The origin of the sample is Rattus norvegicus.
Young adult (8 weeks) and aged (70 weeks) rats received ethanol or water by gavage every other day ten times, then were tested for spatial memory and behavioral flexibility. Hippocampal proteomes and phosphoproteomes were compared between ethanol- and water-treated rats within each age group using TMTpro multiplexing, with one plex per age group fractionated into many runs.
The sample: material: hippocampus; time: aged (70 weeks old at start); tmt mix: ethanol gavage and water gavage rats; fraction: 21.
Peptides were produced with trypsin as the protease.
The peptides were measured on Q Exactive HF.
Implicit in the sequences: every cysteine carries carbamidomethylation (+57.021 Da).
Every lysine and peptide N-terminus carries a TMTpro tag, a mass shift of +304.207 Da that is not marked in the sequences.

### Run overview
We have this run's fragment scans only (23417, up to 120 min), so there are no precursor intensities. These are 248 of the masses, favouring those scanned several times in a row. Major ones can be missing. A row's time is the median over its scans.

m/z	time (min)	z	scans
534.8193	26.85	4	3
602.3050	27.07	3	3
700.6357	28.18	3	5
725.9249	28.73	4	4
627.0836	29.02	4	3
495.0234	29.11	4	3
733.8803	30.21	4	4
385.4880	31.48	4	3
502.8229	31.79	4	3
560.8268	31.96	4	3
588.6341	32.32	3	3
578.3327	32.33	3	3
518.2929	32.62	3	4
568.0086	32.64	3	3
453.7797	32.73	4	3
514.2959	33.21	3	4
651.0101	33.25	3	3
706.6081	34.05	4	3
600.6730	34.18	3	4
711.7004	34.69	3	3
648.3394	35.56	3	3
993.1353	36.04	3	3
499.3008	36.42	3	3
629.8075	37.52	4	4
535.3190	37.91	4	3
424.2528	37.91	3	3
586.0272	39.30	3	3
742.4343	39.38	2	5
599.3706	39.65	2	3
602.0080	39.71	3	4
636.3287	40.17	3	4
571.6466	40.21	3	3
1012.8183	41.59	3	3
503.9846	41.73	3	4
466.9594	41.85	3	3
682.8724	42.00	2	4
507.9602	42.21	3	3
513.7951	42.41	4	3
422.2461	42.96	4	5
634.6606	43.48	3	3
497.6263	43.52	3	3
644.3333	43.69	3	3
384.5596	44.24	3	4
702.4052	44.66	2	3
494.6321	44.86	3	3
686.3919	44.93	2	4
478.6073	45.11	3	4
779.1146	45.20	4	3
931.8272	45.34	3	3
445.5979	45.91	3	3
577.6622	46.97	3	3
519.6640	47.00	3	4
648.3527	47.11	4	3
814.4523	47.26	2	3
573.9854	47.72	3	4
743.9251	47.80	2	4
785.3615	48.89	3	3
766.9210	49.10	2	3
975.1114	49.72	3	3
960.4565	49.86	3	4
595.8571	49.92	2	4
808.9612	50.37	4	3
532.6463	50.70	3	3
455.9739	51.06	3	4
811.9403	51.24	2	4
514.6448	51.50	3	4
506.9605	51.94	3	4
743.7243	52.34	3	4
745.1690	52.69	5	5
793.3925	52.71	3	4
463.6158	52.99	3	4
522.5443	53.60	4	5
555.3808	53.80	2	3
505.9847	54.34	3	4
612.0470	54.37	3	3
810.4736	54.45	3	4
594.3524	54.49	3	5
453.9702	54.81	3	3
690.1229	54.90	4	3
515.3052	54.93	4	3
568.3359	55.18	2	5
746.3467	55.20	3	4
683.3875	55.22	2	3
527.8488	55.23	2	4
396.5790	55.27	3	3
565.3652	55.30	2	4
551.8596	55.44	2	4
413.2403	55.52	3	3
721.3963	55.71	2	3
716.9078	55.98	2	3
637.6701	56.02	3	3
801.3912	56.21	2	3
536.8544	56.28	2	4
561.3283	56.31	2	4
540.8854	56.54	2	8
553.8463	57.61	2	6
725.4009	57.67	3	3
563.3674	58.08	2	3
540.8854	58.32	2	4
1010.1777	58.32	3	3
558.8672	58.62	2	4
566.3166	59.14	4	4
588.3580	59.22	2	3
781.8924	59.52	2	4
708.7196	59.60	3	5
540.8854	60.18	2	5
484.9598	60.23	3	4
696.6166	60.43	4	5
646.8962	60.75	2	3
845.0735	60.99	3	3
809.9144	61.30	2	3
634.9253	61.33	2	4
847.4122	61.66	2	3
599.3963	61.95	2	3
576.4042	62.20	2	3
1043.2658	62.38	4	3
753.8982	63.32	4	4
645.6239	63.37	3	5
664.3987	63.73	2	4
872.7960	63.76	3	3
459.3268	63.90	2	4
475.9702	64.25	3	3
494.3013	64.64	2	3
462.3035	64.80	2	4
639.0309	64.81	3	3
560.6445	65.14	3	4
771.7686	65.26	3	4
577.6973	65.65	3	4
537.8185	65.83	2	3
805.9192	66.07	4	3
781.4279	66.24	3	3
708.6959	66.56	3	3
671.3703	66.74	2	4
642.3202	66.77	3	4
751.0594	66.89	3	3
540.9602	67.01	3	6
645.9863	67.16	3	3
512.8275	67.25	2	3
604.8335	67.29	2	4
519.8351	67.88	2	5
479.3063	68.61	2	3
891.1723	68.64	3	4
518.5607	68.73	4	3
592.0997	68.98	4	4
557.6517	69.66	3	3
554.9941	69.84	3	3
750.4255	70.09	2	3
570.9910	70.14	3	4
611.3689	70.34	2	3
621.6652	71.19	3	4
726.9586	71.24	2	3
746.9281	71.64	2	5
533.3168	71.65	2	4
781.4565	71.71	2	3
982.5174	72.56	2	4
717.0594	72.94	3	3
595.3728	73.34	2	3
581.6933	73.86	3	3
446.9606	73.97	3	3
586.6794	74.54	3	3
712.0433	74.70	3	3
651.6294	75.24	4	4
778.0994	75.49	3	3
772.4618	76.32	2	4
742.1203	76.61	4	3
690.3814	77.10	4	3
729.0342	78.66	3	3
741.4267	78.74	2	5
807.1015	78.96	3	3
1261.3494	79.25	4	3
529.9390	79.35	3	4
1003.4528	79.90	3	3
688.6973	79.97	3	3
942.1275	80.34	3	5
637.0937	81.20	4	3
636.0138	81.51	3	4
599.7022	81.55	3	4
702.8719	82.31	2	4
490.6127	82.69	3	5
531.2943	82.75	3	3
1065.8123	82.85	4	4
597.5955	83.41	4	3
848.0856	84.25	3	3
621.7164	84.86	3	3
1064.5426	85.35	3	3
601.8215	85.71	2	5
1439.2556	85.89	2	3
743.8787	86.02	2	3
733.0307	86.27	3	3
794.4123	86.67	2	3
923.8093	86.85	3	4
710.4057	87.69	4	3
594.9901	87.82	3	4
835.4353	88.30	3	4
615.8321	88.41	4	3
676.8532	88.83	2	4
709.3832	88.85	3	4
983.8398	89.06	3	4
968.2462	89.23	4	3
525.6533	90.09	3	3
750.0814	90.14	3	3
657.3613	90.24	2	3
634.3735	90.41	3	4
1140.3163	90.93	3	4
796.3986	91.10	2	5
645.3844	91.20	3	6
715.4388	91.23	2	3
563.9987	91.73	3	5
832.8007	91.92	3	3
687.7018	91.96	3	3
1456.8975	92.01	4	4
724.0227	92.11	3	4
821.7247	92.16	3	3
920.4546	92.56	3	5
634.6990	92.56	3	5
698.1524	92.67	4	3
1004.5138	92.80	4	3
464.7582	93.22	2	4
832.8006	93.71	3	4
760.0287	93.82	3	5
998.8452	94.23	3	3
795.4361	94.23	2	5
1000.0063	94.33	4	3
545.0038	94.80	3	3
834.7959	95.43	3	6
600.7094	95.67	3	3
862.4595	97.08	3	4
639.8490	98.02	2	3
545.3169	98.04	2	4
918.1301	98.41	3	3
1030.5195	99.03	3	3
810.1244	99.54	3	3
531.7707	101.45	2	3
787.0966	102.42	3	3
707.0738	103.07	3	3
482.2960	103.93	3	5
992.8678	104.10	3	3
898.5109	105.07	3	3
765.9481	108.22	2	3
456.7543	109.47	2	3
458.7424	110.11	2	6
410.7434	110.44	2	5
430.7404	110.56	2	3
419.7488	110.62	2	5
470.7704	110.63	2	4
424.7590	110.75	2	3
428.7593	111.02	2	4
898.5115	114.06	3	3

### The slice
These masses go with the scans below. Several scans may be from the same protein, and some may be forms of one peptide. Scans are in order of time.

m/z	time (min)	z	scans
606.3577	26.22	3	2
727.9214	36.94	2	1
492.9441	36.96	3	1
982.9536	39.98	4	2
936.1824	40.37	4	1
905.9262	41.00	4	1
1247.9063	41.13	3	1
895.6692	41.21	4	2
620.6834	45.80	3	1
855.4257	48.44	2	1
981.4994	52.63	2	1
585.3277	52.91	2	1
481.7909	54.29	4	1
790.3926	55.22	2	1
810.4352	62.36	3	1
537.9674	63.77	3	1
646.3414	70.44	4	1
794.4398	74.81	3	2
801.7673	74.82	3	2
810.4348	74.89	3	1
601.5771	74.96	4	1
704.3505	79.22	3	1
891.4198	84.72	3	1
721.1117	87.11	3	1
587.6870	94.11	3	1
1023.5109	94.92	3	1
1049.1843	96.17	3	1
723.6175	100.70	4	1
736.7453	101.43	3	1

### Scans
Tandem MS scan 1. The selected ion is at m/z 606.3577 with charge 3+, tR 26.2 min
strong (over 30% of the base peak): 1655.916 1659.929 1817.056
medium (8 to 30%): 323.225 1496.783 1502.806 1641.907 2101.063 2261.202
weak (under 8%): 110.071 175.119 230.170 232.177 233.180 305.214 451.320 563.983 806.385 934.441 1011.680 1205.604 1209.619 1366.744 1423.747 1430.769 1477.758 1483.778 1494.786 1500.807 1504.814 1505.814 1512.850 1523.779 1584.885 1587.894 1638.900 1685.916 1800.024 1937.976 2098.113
Assigned peaks: 451.320 y1+ +K, 1011.680 y3+ +QK, 806.385 b4+, 934.441 b5+ +Q, 1366.744 b6+ +K, 1817.056 p+, 305.214 cleaved tag
Top candidate: NEEEQKK 0.90
From: Rho guanine nucleotide exchange factor 25 (Arhgef25, Q6P720)

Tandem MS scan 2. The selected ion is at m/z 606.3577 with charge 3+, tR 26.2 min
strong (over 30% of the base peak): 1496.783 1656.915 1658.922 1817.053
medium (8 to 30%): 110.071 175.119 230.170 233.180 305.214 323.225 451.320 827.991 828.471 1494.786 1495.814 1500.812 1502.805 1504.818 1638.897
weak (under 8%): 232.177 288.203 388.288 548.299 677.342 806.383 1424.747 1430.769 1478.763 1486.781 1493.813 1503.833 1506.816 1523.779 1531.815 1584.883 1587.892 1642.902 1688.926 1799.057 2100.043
Assigned peaks: 451.320 y1+ +K, 548.299 b2+ +NE, 677.342 b3+ +E, 806.383 b4+ +E, 1817.053 p+, 305.214 cleaved tag
Top candidate: NEEEQKK 0.90
From: Rho guanine nucleotide exchange factor 25 (Arhgef25, Q6P720)

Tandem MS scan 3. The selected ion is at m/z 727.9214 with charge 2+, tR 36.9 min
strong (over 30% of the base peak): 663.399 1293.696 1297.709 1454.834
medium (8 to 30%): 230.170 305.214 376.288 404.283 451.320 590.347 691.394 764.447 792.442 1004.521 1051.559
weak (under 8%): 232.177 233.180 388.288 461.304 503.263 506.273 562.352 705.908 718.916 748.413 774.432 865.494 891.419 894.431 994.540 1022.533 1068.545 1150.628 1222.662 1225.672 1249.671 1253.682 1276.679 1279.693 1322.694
Assigned peaks: 451.320 y1+ +K, 663.399 y3+ +PD, 764.447 y4+ +T, 865.494 y5+ +T, 994.540 y6+ +E, 1051.559 y7+ +G, 404.283 b1+ +V, 461.304 b2+ +G, 590.347 b3+ +E, 691.394 b4+ +T, 792.442 b5+ +T, 1004.521 b7+ +PD, 774.432 b5-H2O+, 376.288 a1+, 562.352 a3+, 718.916 p-H2O++, 1454.834 p+, 305.214 cleaved tag
Top candidate: VGETTPDK 0.99
From: NADH dehydrogenase [ubiquinone] flavoprotein 2, mitochondrial (Ndufv2, P19234)

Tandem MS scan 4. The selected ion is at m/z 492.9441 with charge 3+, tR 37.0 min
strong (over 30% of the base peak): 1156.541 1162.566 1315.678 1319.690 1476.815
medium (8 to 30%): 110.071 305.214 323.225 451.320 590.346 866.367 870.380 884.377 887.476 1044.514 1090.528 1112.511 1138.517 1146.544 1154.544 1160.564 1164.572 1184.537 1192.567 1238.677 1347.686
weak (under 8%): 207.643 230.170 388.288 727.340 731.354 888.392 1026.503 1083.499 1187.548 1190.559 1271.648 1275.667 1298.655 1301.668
Assigned peaks: none made
Top candidate: unknown

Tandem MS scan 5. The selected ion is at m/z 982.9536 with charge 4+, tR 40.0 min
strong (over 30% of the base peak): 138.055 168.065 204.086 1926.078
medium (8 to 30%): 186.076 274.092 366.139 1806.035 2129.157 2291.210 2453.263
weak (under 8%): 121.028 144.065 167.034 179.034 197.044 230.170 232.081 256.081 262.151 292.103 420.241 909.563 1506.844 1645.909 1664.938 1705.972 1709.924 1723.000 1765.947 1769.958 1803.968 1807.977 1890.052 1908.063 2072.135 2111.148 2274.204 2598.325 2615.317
Assigned peaks: 262.151 y2+ +SR, 420.241 b1+ +D, 909.563 b3+ +GK, 138.055 oxonium HexNAc fragment, 144.065 oxonium HexNAc fragment, 168.065 oxonium HexNAc-2H2O, 186.076 oxonium HexNAc-H2O, 204.086 oxonium HexNAc, 274.092 oxonium NeuAc-H2O, 292.103 oxonium NeuAc, 366.139 oxonium HexHexNAc, 1723.000 Y0+, 1926.078 Y1+, 2072.135 Y1+Fuc+, 2129.157 Y2+, 2291.210 Y3+, 2453.263 Y4+, 2615.317 Y5+
Top candidate: DGKPLLNDSR with an N-glycan of about 2206 Da, composition not settled 0.90
From: Hepatic and glial cell adhesion molecule (Hepacam, A0A8I6B3X3)

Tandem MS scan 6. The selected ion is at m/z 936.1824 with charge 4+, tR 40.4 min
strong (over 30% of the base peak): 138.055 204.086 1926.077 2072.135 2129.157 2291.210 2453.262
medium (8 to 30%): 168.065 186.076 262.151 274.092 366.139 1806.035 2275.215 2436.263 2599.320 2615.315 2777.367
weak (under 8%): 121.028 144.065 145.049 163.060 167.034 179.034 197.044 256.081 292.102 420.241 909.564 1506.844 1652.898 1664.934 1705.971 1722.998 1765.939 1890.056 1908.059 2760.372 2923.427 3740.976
Assigned peaks: 262.151 y2+ +SR, 420.241 b1+ +D, 909.564 b3+ +GK, 138.055 oxonium HexNAc fragment, 144.065 oxonium HexNAc fragment, 168.065 oxonium HexNAc-2H2O, 186.076 oxonium HexNAc-H2O, 204.086 oxonium HexNAc, 274.092 oxonium NeuAc-H2O, 292.102 oxonium NeuAc, 366.139 oxonium HexHexNAc, 1722.998 Y0+, 1926.077 Y1+, 2072.135 Y1+Fuc+, 2129.157 Y2+, 2275.215 Y2+Fuc+, 2291.210 Y3+, 2453.262 Y4+, 2615.315 Y5+
Top candidate: DGKPLLN[Glycan:HexNAc3Hex6Fuc1NeuAc1]DSR 0.90
From: Hepatic and glial cell adhesion molecule (Hepacam, A0A8I6B3X3)

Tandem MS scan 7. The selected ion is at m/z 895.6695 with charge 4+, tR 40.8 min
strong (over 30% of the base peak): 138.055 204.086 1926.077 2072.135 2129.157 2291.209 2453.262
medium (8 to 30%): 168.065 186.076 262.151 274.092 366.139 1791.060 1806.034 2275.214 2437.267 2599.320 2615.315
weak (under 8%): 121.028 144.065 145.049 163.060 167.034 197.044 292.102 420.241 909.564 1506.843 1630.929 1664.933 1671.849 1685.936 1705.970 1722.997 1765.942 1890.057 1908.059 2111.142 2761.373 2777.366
Assigned peaks: 262.151 y2+ +SR, 420.241 b1+ +D, 909.564 b3+ +GK, 138.055 oxonium HexNAc fragment, 144.065 oxonium HexNAc fragment, 168.065 oxonium HexNAc-2H2O, 186.076 oxonium HexNAc-H2O, 204.086 oxonium HexNAc, 274.092 oxonium NeuAc-H2O, 292.102 oxonium NeuAc, 366.139 oxonium HexHexNAc, 1722.997 Y0+, 1926.077 Y1+, 2072.135 Y1+Fuc+, 2129.157 Y2+, 2275.214 Y2+Fuc+, 2291.209 Y3+, 2453.262 Y4+, 2615.315 Y5+
Top candidate: DGKPLLN[Glycan:HexNAc3Hex5Fuc1NeuAc1]DSR 0.90
From: Hepatic and glial cell adhesion molecule (Hepacam, A0A8I6B3X3)

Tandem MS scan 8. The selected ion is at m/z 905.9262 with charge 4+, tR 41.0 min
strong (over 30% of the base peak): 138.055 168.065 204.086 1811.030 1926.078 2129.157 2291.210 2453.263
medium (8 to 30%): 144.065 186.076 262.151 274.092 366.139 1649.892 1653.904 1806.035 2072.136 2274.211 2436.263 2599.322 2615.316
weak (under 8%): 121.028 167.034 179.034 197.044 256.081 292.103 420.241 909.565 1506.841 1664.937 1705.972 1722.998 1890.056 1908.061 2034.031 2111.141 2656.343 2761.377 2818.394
Assigned peaks: 262.151 y2+ +SR, 420.241 b1+ +D, 909.565 b3+ +GK, 138.055 oxonium HexNAc fragment, 144.065 oxonium HexNAc fragment, 168.065 oxonium HexNAc-2H2O, 186.076 oxonium HexNAc-H2O, 204.086 oxonium HexNAc, 274.092 oxonium NeuAc-H2O, 292.103 oxonium NeuAc, 366.139 oxonium HexHexNAc, 1722.998 Y0+, 1926.078 Y1+, 2072.136 Y1+Fuc+, 2129.157 Y2+, 2291.210 Y3+, 2453.263 Y4+, 2615.316 Y5+
Top candidate: DGKPLLN[Glycan:HexNAc4Hex4Fuc1NeuAc1]DSR 0.90
From: Hepatic and glial cell adhesion molecule (Hepacam, A0A8I6B3X3)

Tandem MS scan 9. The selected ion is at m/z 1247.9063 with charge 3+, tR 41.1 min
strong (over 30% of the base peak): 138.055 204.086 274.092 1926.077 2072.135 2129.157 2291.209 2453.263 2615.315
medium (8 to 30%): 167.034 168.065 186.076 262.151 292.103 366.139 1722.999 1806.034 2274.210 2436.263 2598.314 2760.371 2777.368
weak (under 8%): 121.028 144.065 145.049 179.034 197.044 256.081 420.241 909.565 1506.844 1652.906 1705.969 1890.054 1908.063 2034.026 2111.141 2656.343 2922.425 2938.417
Assigned peaks: 262.151 y2+ +SR, 420.241 b1+ +D, 909.565 b3+ +GK, 138.055 oxonium HexNAc fragment, 144.065 oxonium HexNAc fragment, 168.065 oxonium HexNAc-2H2O, 186.076 oxonium HexNAc-H2O, 204.086 oxonium HexNAc, 274.092 oxonium NeuAc-H2O, 292.103 oxonium NeuAc, 366.139 oxonium HexHexNAc, 1722.999 Y0+, 1926.077 Y1+, 2072.135 Y1+Fuc+, 2129.157 Y2+, 2291.209 Y3+, 2453.263 Y4+, 2615.315 Y5+
Top candidate: DGKPLLN[Glycan:HexNAc3Hex6Fuc1NeuAc1]DSR 0.90
From: Hepatic and glial cell adhesion molecule (Hepacam, A0A8I6B3X3)

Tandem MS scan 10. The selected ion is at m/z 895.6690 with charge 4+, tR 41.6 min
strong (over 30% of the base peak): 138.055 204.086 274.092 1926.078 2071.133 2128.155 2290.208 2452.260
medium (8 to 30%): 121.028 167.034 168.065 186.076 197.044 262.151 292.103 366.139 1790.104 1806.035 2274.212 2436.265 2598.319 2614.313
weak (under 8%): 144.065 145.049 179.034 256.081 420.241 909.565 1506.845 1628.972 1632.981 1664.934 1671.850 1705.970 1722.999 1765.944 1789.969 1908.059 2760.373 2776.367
Assigned peaks: 262.151 y2+ +SR, 420.241 b1+ +D, 909.565 b3+ +GK, 138.055 oxonium HexNAc fragment, 144.065 oxonium HexNAc fragment, 168.065 oxonium HexNAc-2H2O, 186.076 oxonium HexNAc-H2O, 204.086 oxonium HexNAc, 274.092 oxonium NeuAc-H2O, 292.103 oxonium NeuAc, 366.139 oxonium HexHexNAc, 1722.999 Y0+, 1926.078 Y1+
Top candidate: DGKPLLNDSR, glycosylated (about 1857 Da of glycan, composition uncertain) 0.90
From: Hepatic and glial cell adhesion molecule (Hepacam, A0A8I6B3X3)

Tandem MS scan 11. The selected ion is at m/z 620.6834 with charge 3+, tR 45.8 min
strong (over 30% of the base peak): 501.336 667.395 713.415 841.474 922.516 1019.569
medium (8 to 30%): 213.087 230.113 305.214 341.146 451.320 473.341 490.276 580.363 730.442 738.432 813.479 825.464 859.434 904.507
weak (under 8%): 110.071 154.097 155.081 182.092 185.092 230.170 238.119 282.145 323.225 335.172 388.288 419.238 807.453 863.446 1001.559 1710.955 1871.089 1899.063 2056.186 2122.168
Assigned peaks: 451.320 y1+ +K, 580.363 y2+ +E, 667.395 y3+ +S, 738.432 y4+ +A, 825.464 y5+ +S, 922.516 y6+ +P, 1019.569 y7+ +P, 501.336 b2+ +PV, 713.415 b4+ +PD, 841.474 b5+ +Q, 807.453 y5-H2O+, 904.507 y6-H2O+, 1001.559 y7-H2O+, 473.341 a2+, 813.479 a5+, 185.092 internal-PS, 213.087 internal-PD, 282.145 internal-PPS, 341.146 internal-PDQ, 305.214 cleaved tag
Top candidate: PVPDQPPSASEK 0.99
From: Catenin delta 2 (Ctnnd2, F1M787)

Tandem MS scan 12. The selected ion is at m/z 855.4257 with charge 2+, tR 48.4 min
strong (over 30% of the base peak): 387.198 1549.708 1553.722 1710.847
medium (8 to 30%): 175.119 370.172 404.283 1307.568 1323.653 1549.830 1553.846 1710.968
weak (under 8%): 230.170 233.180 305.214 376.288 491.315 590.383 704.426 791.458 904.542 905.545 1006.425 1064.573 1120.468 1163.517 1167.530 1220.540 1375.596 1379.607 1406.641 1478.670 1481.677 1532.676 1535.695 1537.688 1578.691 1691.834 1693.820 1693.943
Assigned peaks: 175.119 y1+ +R, 387.198 y3+ +PD, 1006.425 y9+, 1120.468 y10+ +N, 404.283 b1+ +V, 491.315 b2+ +S, 590.383 b3+ +V, 704.426 b4+ +N, 791.458 b5+ +S, 904.542 b6+ +L, 1064.573 b7+ +C, 1323.653 b10+ +SGD, 370.172 y3-NH3+, 376.288 a1+, 305.214 cleaved tag, 905.545 b6+ iso1
Top candidate: VSVNSLCSGDPDR 0.99
From: Copine 4 (Cpne4, A0ABK0LVU1)

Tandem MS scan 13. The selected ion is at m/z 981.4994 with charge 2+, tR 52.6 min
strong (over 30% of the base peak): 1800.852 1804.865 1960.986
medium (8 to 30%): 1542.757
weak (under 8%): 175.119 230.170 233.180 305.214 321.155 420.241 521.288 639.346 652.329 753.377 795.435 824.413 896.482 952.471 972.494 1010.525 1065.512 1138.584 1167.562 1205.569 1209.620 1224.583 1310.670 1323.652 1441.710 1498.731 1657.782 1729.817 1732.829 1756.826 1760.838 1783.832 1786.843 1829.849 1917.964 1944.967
Assigned peaks: 175.119 y1+ +R, 639.346 y5+, 795.435 y7+ +GV, 896.482 y8+ +T, 1010.525 y9+ +N, 1138.584 y10+ +Q, 1209.620 y11+ +A, 1310.670 y12+ +T, 1441.710 y13+ +M, 1542.757 y14+ +T, 420.241 b1+ +D, 521.288 b2+ +T, 652.329 b3+ +M, 753.377 b4+ +T, 824.413 b5+ +A, 952.471 b6+ +Q, 1167.562 b8+ +NT, 1224.583 b9+ +G, 1323.652 b10+ +V, 321.155 y2-NH3+, 972.494 p-H2O++, 305.214 cleaved tag
Top candidate: DTMTAQNTGVSTLYR 0.99
From: Catenin delta 2 (Ctnnd2, F1M787)

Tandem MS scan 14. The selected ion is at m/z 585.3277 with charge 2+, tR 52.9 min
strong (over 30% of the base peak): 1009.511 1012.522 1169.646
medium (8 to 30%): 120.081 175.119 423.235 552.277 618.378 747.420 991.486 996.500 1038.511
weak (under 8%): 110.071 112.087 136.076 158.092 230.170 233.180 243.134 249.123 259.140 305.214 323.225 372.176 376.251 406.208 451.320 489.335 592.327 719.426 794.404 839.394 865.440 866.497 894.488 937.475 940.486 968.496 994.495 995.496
Assigned peaks: 175.119 y1+ +R, 423.235 y3+ +FT, 552.277 y4+ +E, 794.404 y6+ +LE, 376.251 b1+ +A, 489.335 b2+ +L, 618.378 b3+ +E, 747.420 b4+ +E, 894.488 b5+ +F, 158.092 y1-NH3+, 259.140 y2-NH3+, 406.208 y3-NH3+, 719.426 a4+, 866.497 a5+, 1169.646 p+, 372.176 internal-LEE, 112.087 R-NH3 immonium, 120.081 F immonium, 305.214 cleaved tag
Top candidate: ALEEFTR 0.99
From: Dehydrogenase/reductase SDR family member 7B (Dhrs7b, Q5RJY4)

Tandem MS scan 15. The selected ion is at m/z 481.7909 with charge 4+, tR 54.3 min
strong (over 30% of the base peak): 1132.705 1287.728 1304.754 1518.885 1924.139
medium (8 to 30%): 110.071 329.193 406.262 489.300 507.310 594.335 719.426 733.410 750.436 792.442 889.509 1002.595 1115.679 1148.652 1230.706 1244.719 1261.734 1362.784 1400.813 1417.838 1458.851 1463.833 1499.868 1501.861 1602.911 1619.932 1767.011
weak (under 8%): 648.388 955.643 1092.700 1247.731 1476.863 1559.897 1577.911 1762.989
Assigned peaks: 329.193 y3+ +PGR, 750.436 y7+, 1132.705 y10+ +LLR, 1247.731 y11+ +D, 1304.754 y12+ +G, 1417.838 y13+ +L, 1518.885 y14+ +T, 406.262 b1+ +T, 507.310 b2+ +T, 792.442 b5+ +LGD, 733.410 y7-NH3+, 889.509 y8-NH3+, 1002.595 y9-NH3+, 1115.679 y10-NH3+, 1230.706 y11-NH3+, 1287.728 y12-NH3+, 1400.813 y13-NH3+, 1501.861 y14-NH3+, 489.300 b2-H2O+, 1924.139 p+
Top candidate: TTLGDLLRPPARPGR 0.99
From: Capping protein regulator and myosin 1 linker 2 (Carmil2, A0A8I6AF10)

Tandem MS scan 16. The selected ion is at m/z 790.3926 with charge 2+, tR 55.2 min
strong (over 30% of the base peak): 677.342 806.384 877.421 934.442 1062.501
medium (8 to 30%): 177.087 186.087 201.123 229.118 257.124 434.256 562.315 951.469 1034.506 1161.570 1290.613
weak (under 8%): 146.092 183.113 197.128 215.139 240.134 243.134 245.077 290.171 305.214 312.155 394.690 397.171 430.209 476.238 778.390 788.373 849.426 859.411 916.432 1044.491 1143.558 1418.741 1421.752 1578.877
Assigned peaks: 177.087 y2+ +SA, 290.171 y3+ +I, 434.256 b1+ +E, 562.315 b2+ +Q, 677.342 b3+ +D, 806.384 b4+ +E, 877.421 b5+ +A, 934.442 b6+ +G, 1062.501 b7+ +Q, 1161.570 b8+ +V, 1290.613 b9+ +E, 788.373 b4-H2O+, 859.411 b5-H2O+, 916.432 b6-H2O+, 1044.491 b7-H2O+, 1143.558 b8-H2O+, 778.390 a4+, 849.426 a5+, 1034.506 a7+, 183.113 internal-IS-H2O, 186.087 internal-GQ, 201.123 internal-IS, 215.139 internal-EI-CO, 229.118 internal-VE, 243.134 internal-EI, 245.077 internal-DE, 257.124 internal-AGQ, 305.214 cleaved tag
Top candidate: EQDEAGQVEISA 0.99
From: Hepatic and glial cell adhesion molecule (Hepacam, A0A8I6B3X3)

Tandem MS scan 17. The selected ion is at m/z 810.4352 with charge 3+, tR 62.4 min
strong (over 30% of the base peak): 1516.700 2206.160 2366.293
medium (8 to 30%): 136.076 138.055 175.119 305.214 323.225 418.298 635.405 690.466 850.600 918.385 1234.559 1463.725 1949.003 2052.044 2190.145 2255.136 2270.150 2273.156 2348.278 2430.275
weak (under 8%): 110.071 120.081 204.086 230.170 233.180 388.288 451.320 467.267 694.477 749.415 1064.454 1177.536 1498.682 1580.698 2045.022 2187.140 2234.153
Assigned peaks: 175.119 y1+ +R, 1064.454 y8+, 1177.536 y9+ +I, 418.298 b1+ +L, 850.600 b2+ +K, 918.385 y7-NH3+, 305.214 cleaved tag
Top candidate: LKPGTM[Oxidation]IEW[Dioxidation]GNNWAR 0.15; else LKPGTM[Oxidation]IEWGNNW[Dioxidation]AR 0.15; else LKP[Oxidation]GTMIEW[Dioxidation]GNNWAR 0.10; else none of these 0.60
Same sequence; the site is what is uncertain.
From: Nipsnap homolog 1 (Nipsnap1, A0A8I6ALY8), if the peptide is right

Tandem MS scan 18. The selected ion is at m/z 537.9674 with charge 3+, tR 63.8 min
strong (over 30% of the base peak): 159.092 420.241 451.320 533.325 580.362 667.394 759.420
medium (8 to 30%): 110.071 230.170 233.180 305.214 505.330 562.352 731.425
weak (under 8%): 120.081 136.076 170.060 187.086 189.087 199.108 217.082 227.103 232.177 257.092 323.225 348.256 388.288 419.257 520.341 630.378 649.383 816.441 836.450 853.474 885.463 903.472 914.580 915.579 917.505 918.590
Assigned peaks: 451.320 y1+ +K, 580.362 y2+ +E, 667.394 y3+ +S, 853.474 y4+ +W, 420.241 b1+ +D, 533.325 b2+ +L, 630.378 b3+ +P, 759.420 b4+ +E, 562.352 y2-H2O+, 649.383 y3-H2O+, 836.450 y4-NH3+, 505.330 a2+, 731.425 a4+, 189.087 internal-SE-CO, 199.108 internal-PE-CO, 217.082 internal-SE, 227.103 internal-PE, 159.092 W immonium, 305.214 cleaved tag
Top candidate: DLPEWSEK 0.99
From: Spartin (Spart, E9PT90)

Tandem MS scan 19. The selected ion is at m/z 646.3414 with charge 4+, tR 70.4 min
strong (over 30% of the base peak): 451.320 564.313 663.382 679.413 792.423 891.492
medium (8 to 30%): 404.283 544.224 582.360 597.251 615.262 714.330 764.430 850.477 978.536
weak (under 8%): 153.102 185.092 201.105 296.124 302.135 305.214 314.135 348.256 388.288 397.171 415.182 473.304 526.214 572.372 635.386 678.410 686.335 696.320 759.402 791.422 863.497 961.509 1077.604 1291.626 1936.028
Assigned peaks: 451.320 y1+ +K, 582.360 y2+ +M, 679.413 y3+ +P, 850.477 y5+ +GN, 978.536 y6+ +Q, 1077.604 y7+ +V, 404.283 b1+ +V, 564.313 b2+ +C, 663.382 b3+ +V, 792.423 b4+ +E, 891.492 b5+ +V, 961.509 y6-NH3+, 635.386 a3+, 764.430 a4+, 863.497 a5+, 185.092 internal-PS, 296.124 internal-PSE-H2O, 302.135 internal-TEA, 314.135 internal-PSE, 415.182 internal-PSET, 544.224 internal-PSETE, 615.262 internal-PSETEA, 305.214 cleaved tag
Top candidate: VCVEVPSETEAVQGNPMK 0.99
From: Sodium channel regulatory subunit beta-3 (Scn3b, Q9JK00)

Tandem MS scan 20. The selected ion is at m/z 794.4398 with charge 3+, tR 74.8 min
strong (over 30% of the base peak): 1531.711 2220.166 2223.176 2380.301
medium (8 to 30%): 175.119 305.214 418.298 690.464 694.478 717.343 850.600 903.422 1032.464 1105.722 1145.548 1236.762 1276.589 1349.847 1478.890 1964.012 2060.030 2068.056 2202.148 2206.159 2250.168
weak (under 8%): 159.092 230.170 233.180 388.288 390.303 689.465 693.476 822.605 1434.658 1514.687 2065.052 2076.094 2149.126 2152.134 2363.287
Assigned peaks: 175.119 y1+ +R, 717.343 y6+, 903.422 y7+ +W, 1032.464 y8+ +E, 1145.548 y9+ +I, 1276.589 y10+ +M, 1434.658 y12+ +GT, 1531.711 y13+ +P, 1964.012 y14+ +K, 418.298 b1+ +L, 850.600 b2+ +K, 1105.722 b5+ +PGT, 1236.762 b6+ +M, 1349.847 b7+ +I, 1478.890 b8+ +E, 1514.687 y13-NH3+, 390.303 a1+, 822.605 a2+, 159.092 W immonium, 305.214 cleaved tag
Top candidate: LKPGTMIEWGNNWAR 0.99
From: Nipsnap homolog 1 (Nipsnap1, A0A8I6ALY8)

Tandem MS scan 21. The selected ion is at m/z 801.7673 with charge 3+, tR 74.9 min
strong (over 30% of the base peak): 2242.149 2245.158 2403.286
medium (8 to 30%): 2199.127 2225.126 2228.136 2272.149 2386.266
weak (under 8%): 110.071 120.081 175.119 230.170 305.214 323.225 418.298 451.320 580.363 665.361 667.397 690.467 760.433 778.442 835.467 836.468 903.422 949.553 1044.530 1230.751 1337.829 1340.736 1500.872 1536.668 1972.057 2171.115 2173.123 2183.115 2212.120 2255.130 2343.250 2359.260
Assigned peaks: 175.119 y1+ +R, 903.422 y7+, 418.298 b1+ +L, 1500.872 b8+, 1972.057 b12+, 1536.668 y13-NH3+, 835.467 b9-NH3++, 2403.286 p+, 305.214 cleaved tag
Top candidate: LKPGTMIEWGNNWAR plus a sodium ion in place of a proton (+21.982 Da), site not determined 0.40; else none of these 0.60
From: Nipsnap homolog 1 (Nipsnap1, A0A8I6ALY8), if the peptide is right

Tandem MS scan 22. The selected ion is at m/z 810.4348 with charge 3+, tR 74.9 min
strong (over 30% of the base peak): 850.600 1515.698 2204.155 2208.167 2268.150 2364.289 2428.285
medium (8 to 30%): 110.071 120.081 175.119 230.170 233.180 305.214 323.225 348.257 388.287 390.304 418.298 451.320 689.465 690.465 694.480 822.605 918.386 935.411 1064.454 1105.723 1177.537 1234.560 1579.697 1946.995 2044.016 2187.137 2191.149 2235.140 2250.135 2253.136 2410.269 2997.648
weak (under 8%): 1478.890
Assigned peaks: 175.119 y1+ +R, 935.411 y7+, 1064.454 y8+ +E, 1177.537 y9+ +I, 1579.697 y13+, 418.298 b1+ +L, 850.600 b2+ +K, 1105.723 b5+ +PGT, 918.386 y7-NH3+, 1515.698 y13-CH4SO+, 390.304 a1+, 822.605 a2+, 305.214 cleaved tag
Top candidate: LKPGTM[Oxidation]IEWGNNW[Dioxidation]AR 0.40; else LKPGTM[Oxidation]IEW[Dioxidation]GNNWAR 0.40; else none of these 0.20
Same sequence; the site is what is uncertain.
From: Nipsnap homolog 1 (Nipsnap1, A0A8I6ALY8)

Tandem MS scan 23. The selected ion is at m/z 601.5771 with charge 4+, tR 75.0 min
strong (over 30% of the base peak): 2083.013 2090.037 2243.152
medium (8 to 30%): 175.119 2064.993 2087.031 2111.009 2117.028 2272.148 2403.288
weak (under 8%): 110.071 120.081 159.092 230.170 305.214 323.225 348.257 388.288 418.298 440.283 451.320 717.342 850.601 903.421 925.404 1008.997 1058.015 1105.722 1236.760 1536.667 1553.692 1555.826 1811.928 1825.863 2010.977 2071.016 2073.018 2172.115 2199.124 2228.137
Assigned peaks: 175.119 y1+ +R, 717.342 y6+, 903.421 y7+ +W, 1553.692 y13+, 418.298 b1+ +L, 850.601 b2+ +K, 1105.722 b5+ +PGT, 1236.760 b6+ +M, 1536.667 y13-NH3+, 2403.288 p+, 159.092 W immonium, 305.214 cleaved tag
Top candidate: LKPGTMIEWGNNWAR with a sodium ion in place of a proton (+21.982 Da); the site is not settled 0.40; else none of these 0.60
From: Nipsnap homolog 1 (Nipsnap1, A0A8I6ALY8), if the peptide is right

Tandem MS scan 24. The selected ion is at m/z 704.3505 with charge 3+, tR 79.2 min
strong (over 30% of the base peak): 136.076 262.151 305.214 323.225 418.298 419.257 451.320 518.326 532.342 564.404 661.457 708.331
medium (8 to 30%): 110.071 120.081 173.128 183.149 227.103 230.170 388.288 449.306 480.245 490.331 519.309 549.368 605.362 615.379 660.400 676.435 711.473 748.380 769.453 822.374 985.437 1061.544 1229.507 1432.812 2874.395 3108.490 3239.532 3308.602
Assigned peaks: 262.151 y2+ +SR, 708.331 y6+, 822.374 y7+ +N, 985.437 y8+ +Y, 1229.507 y10+ +DE, 419.257 b1+ +N, 518.326 b2+ +V, 615.379 b3+ +P, 769.453 b5+ +PG, 490.331 a2+, 480.245 internal-PPGLD, 120.081 F immonium, 136.076 Y immonium, 305.214 cleaved tag
Top candidate: NVPPGLDEYNPFSDSR 0.99
From: Secretory carrier-associated membrane protein 1 (Scamp1, P56603)

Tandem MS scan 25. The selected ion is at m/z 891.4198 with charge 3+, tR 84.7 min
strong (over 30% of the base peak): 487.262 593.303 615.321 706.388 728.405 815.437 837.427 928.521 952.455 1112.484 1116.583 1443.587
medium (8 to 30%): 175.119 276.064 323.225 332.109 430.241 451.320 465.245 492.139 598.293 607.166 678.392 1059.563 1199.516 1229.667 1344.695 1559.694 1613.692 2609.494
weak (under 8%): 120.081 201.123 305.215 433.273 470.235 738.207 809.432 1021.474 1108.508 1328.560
Assigned peaks: 175.119 y1+ +R, 430.241 y4+ +PAS, 487.262 y5+ +G, 615.321 y6+ +Q, 728.405 y7+ +I, 815.437 y8+ +S, 928.521 y9+ +L, 1059.563 y10+ +M, 1116.583 y11+ +G, 1229.667 y12+ +L, 1344.695 y13+ +D, 465.245 b1+ +C, 593.303 b2+ +Q, 706.388 b3+ +L, 837.427 b4+ +M, 952.455 b5+ +D, 1112.484 b6+ +C, 1199.516 b7+ +S, 1328.560 b8+ +E, 1443.587 b9+ +D, 1613.692 b11+ +LG, 470.235 y5-NH3+, 598.293 y6-NH3+, 678.392 a3+, 809.432 a4+, 201.123 internal-LS, 276.064 internal-DC, 332.109 internal-SED, 492.139 internal-DCSE, 305.215 cleaved tag
Top candidate: CQLMDCSEDLGMLSIQGPASR 0.99
From: Sarcosine dehydrogenase, mitochondrial (Sardh, Q64380)

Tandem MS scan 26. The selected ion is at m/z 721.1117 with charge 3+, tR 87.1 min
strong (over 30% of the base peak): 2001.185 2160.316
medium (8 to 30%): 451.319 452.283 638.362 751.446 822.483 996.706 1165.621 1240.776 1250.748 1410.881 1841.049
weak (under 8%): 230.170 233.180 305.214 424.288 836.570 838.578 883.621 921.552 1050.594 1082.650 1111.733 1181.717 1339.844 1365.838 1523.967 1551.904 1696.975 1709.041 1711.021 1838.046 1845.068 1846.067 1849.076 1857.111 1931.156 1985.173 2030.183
Assigned peaks: 451.319 y1+ +K, 883.621 y2+ +K, 996.706 y3+ +L, 1111.733 y4+ +D, 1240.776 y5+ +E, 1339.844 y6+ +V, 1410.881 y7+ +A, 1523.967 y8+ +L, 452.283 b1+ +F, 638.362 b2+ +W, 751.446 b3+ +L, 822.483 b4+ +A, 921.552 b5+ +V, 1050.594 b6+ +E, 1165.621 b7+ +D, 1711.021 b9+ +LK, 424.288 a1+, 305.214 cleaved tag
Top candidate: FWLAVEDLKK 0.99
From: Regulator of G-protein signaling 7 (Rgs7, P49803)

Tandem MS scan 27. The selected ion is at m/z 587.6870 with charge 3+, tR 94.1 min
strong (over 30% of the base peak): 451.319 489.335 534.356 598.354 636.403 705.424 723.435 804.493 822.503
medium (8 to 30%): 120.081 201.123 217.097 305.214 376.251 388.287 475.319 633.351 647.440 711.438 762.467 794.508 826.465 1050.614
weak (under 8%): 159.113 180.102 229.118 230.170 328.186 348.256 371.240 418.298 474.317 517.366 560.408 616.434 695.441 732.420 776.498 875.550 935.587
Assigned peaks: 451.319 y1+ +K, 598.354 y2+ +M[Oxidation], 711.438 y3+ +L, 826.465 y4+ +D, 376.251 b1+ +A, 489.335 b2+ +I, 636.403 b3+ +F, 723.435 b4+ +S, 822.503 b5+ +V, 935.587 b6+ +L, 1050.614 b7+ +D, 534.356 y2-CH4SO+, 647.440 y3-CH4SO+, 762.467 y4-CH4SO+, 875.550 y5-CH4SO+, 705.424 b4-H2O+, 804.493 b5-H2O+, 348.256 a1+, 695.441 a4+, 794.508 a5+, 201.123 internal-LD-CO, 229.118 internal-LD, 328.186 internal-VLD, 120.081 F immonium, 305.214 cleaved tag
Top candidate: AIFSVLDLM[Oxidation]K 0.99
From: T-complex 11 like 1 (Tcp11l1, A0A8I5ZPS2)

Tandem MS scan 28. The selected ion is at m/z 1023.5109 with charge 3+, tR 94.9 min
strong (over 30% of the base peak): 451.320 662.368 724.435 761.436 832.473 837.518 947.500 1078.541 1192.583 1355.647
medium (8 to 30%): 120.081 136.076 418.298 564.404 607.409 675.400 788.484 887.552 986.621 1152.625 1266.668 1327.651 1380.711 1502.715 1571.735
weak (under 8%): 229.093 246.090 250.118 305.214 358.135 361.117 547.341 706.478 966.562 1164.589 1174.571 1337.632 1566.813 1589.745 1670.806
Assigned peaks: 451.320 y1+ +K, 564.404 y2+ +I, 724.435 y3+ +C, 837.518 y4+ +I, 966.562 y5+ +E, 1152.625 y7+ +EG, 1266.668 y8+ +N, 1380.711 y9+ +N, 1566.813 y11+ +SV, 418.298 b1+ +L, 547.341 b2+ +E, 662.368 b3+ +D, 761.436 b4+ +V, 832.473 b5+ +A, 947.500 b6+ +D, 1078.541 b7+ +M, 1192.583 b8+ +N, 1355.647 b9+ +Y, 1502.715 b10+ +F, 1589.745 b11+ +S, 1174.571 b8-H2O+, 1337.632 b9-H2O+, 1571.735 b11-H2O+, 1670.806 b12-H2O+, 1164.589 a8+, 1327.651 a9+, 229.093 internal-NN, 246.090 internal-MN, 358.135 internal-NNE, 361.117 internal-DMN, 120.081 F immonium, 136.076 Y immonium, 305.214 cleaved tag
Top candidate: LEDVADMNYFSVNNEGEICIK 0.99
From: Long-chain-fatty-acid--CoA ligase 5 (Acsl5, O88813)

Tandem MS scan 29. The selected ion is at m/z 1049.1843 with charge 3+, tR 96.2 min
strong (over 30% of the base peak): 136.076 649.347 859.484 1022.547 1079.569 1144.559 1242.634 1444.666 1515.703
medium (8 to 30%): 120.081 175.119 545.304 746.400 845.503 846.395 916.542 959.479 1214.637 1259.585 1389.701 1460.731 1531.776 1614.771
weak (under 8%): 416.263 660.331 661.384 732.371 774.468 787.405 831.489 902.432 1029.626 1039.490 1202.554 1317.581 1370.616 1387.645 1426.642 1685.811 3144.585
Assigned peaks: 175.119 y1+ +R, 416.263 y3+ +LQ, 545.304 y4+ +E, 660.331 y5+ +D, 846.395 y7+ +DA, 959.479 y8+ +I, 1144.559 y10+ +GQ, 1259.585 y11+ +D, 1387.645 y12+ +Q, 1444.666 y13+ +G, 1515.703 y14+ +A, 1614.771 y15+ +V, 1685.811 y16+ +A, 649.347 b3+ +TQD, 746.400 b4+ +P, 859.484 b5+ +L, 1022.547 b6+ +Y, 1079.569 b7+ +G, 1242.634 b8+ +Y, 1389.701 b9+ +F, 1460.731 b10+ +A, 1531.776 b11+ +A, 1370.616 y12-NH3+, 831.489 a5+, 1214.637 a8+, 120.081 F immonium, 136.076 Y immonium
Top candidate: TQDPLYGYFAAVAGQDGQIDADELQR 0.99
From: Sorcin (Sri, A0ABK0LJ61)

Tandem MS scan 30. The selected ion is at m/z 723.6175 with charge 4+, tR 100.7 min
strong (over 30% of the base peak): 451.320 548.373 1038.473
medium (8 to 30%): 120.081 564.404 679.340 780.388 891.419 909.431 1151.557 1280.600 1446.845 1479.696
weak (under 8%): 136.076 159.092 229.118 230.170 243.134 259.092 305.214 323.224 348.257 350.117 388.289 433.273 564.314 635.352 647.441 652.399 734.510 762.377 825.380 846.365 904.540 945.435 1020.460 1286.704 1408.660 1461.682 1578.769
Assigned peaks: 451.320 y1+ +K, 548.373 y2+ +P, 647.441 y3+ +V, 433.273 b2+ +AG, 564.314 b3+ +M, 679.340 b4+ +D, 780.388 b5+ +T, 909.431 b6+ +E, 1038.473 b7+ +E, 1151.557 b8+ +L, 1280.600 b9+ +E, 1408.660 b10+ +Q, 1479.696 b11+ +A, 1578.769 b12+ +V, 762.377 b5-H2O+, 891.419 b6-H2O+, 1020.460 b7-H2O+, 1461.682 b11-H2O+, 348.257 a1+, 229.118 internal-VE, 243.134 internal-EL, 259.092 internal-EE, 120.081 F immonium, 305.214 cleaved tag
Top candidate: AGMDTEELEQAVEVMCFVPK 0.99
From: Rho guanine nucleotide exchange factor 25 (Arhgef25, Q6P720)

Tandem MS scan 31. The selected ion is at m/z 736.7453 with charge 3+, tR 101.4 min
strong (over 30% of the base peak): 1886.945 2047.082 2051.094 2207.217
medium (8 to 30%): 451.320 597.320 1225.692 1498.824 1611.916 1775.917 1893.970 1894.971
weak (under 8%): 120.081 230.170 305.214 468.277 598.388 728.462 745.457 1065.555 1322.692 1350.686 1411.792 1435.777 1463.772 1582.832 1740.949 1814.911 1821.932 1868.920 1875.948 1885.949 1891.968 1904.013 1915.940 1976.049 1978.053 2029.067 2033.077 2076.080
Assigned peaks: none made
Top candidate: not identified

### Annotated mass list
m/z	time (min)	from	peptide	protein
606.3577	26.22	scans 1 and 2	NEEEQKK	Arhgef25
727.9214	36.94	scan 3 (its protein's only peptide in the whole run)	VGETTPDK	Ndufv2 (rests on one peptide)
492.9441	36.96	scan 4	no label	-
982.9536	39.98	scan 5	DGKPLLNDSR with an N-glycan of about 2206 Da, composition not settled	Hepacam
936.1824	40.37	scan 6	DGKPLLN[Glycan:HexNAc3Hex6Fuc1NeuAc1]DSR	Hepacam
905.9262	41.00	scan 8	DGKPLLN[Glycan:HexNAc4Hex4Fuc1NeuAc1]DSR	Hepacam
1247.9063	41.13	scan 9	DGKPLLN[Glycan:HexNAc3Hex6Fuc1NeuAc1]DSR	Hepacam
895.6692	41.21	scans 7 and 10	DGKPLLN[Glycan:HexNAc3Hex5Fuc1NeuAc1]DSR	Hepacam
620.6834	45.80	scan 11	PVPDQPPSASEK	Ctnnd2
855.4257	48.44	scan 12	VSVNSLCSGDPDR	Cpne4
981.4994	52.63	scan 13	DTMTAQNTGVSTLYR	Ctnnd2
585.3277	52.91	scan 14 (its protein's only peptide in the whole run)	ALEEFTR	Dhrs7b (rests on one peptide)
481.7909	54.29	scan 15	TTLGDLLRPPARPGR	Carmil2
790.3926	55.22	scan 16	EQDEAGQVEISA	Hepacam
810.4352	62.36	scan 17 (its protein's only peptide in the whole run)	LKPGTM[Oxidation]IEW[Dioxidation]GNNWAR (only a guess)	Nipsnap1, if the peptide is right (rests on one peptide)
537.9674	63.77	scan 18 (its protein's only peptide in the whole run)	DLPEWSEK	Spart (rests on one peptide)
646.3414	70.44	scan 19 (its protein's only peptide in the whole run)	VCVEVPSETEAVQGNPMK	Scn3b (rests on one peptide)
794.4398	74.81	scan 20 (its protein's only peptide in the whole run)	LKPGTMIEWGNNWAR	Nipsnap1 (rests on one peptide)
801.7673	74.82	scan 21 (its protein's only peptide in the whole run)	LKPGTMIEWGNNWAR, carrying a sodium ion in place of a proton (+21.982 Da) at an undetermined site (only a guess)	Nipsnap1, if the peptide is right (rests on one peptide)
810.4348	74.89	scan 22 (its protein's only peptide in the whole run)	LKPGTM[Oxidation]IEWGNNW[Dioxidation]AR (site uncertain)	Nipsnap1 (rests on one peptide)
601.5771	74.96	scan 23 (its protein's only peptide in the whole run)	LKPGTMIEWGNNWAR plus a sodium ion in place of a proton (+21.982 Da), site not determined (only a guess)	Nipsnap1, if the peptide is right (rests on one peptide)
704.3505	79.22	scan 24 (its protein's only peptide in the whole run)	NVPPGLDEYNPFSDSR	Scamp1 (rests on one peptide)
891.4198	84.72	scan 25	CQLMDCSEDLGMLSIQGPASR	Sardh
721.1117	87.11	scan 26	FWLAVEDLKK	Rgs7
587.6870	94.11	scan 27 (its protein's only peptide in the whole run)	AIFSVLDLM[Oxidation]K	Tcp11l1 (rests on one peptide)
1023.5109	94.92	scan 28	LEDVADMNYFSVNNEGEICIK	Acsl5
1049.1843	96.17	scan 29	TQDPLYGYFAAVAGQDGQIDADELQR	Sri
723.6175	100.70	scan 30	AGMDTEELEQAVEVMCFVPK	Arhgef25
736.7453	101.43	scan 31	no label	-

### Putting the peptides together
- Scans 1, 2 and 30: 2 peptides of Rho guanine nucleotide exchange factor 25 (Arhgef25, Q6P720). These scans cover residues 188-194 and 351-370 of its 579 residues.
- Scans 5, 6, 7, 8, 9, 10 and 16: 2 peptides of Hepatic and glial cell adhesion molecule (Hepacam, A0A8I6B3X3). These scans cover residues 183-192 and 407-418 of its 418 residues.
- Scans 11 and 13: 2 peptides of Catenin delta 2 (Ctnnd2, F1M787). These scans cover residues 16-27 and 1133-1147 of its 1247 residues.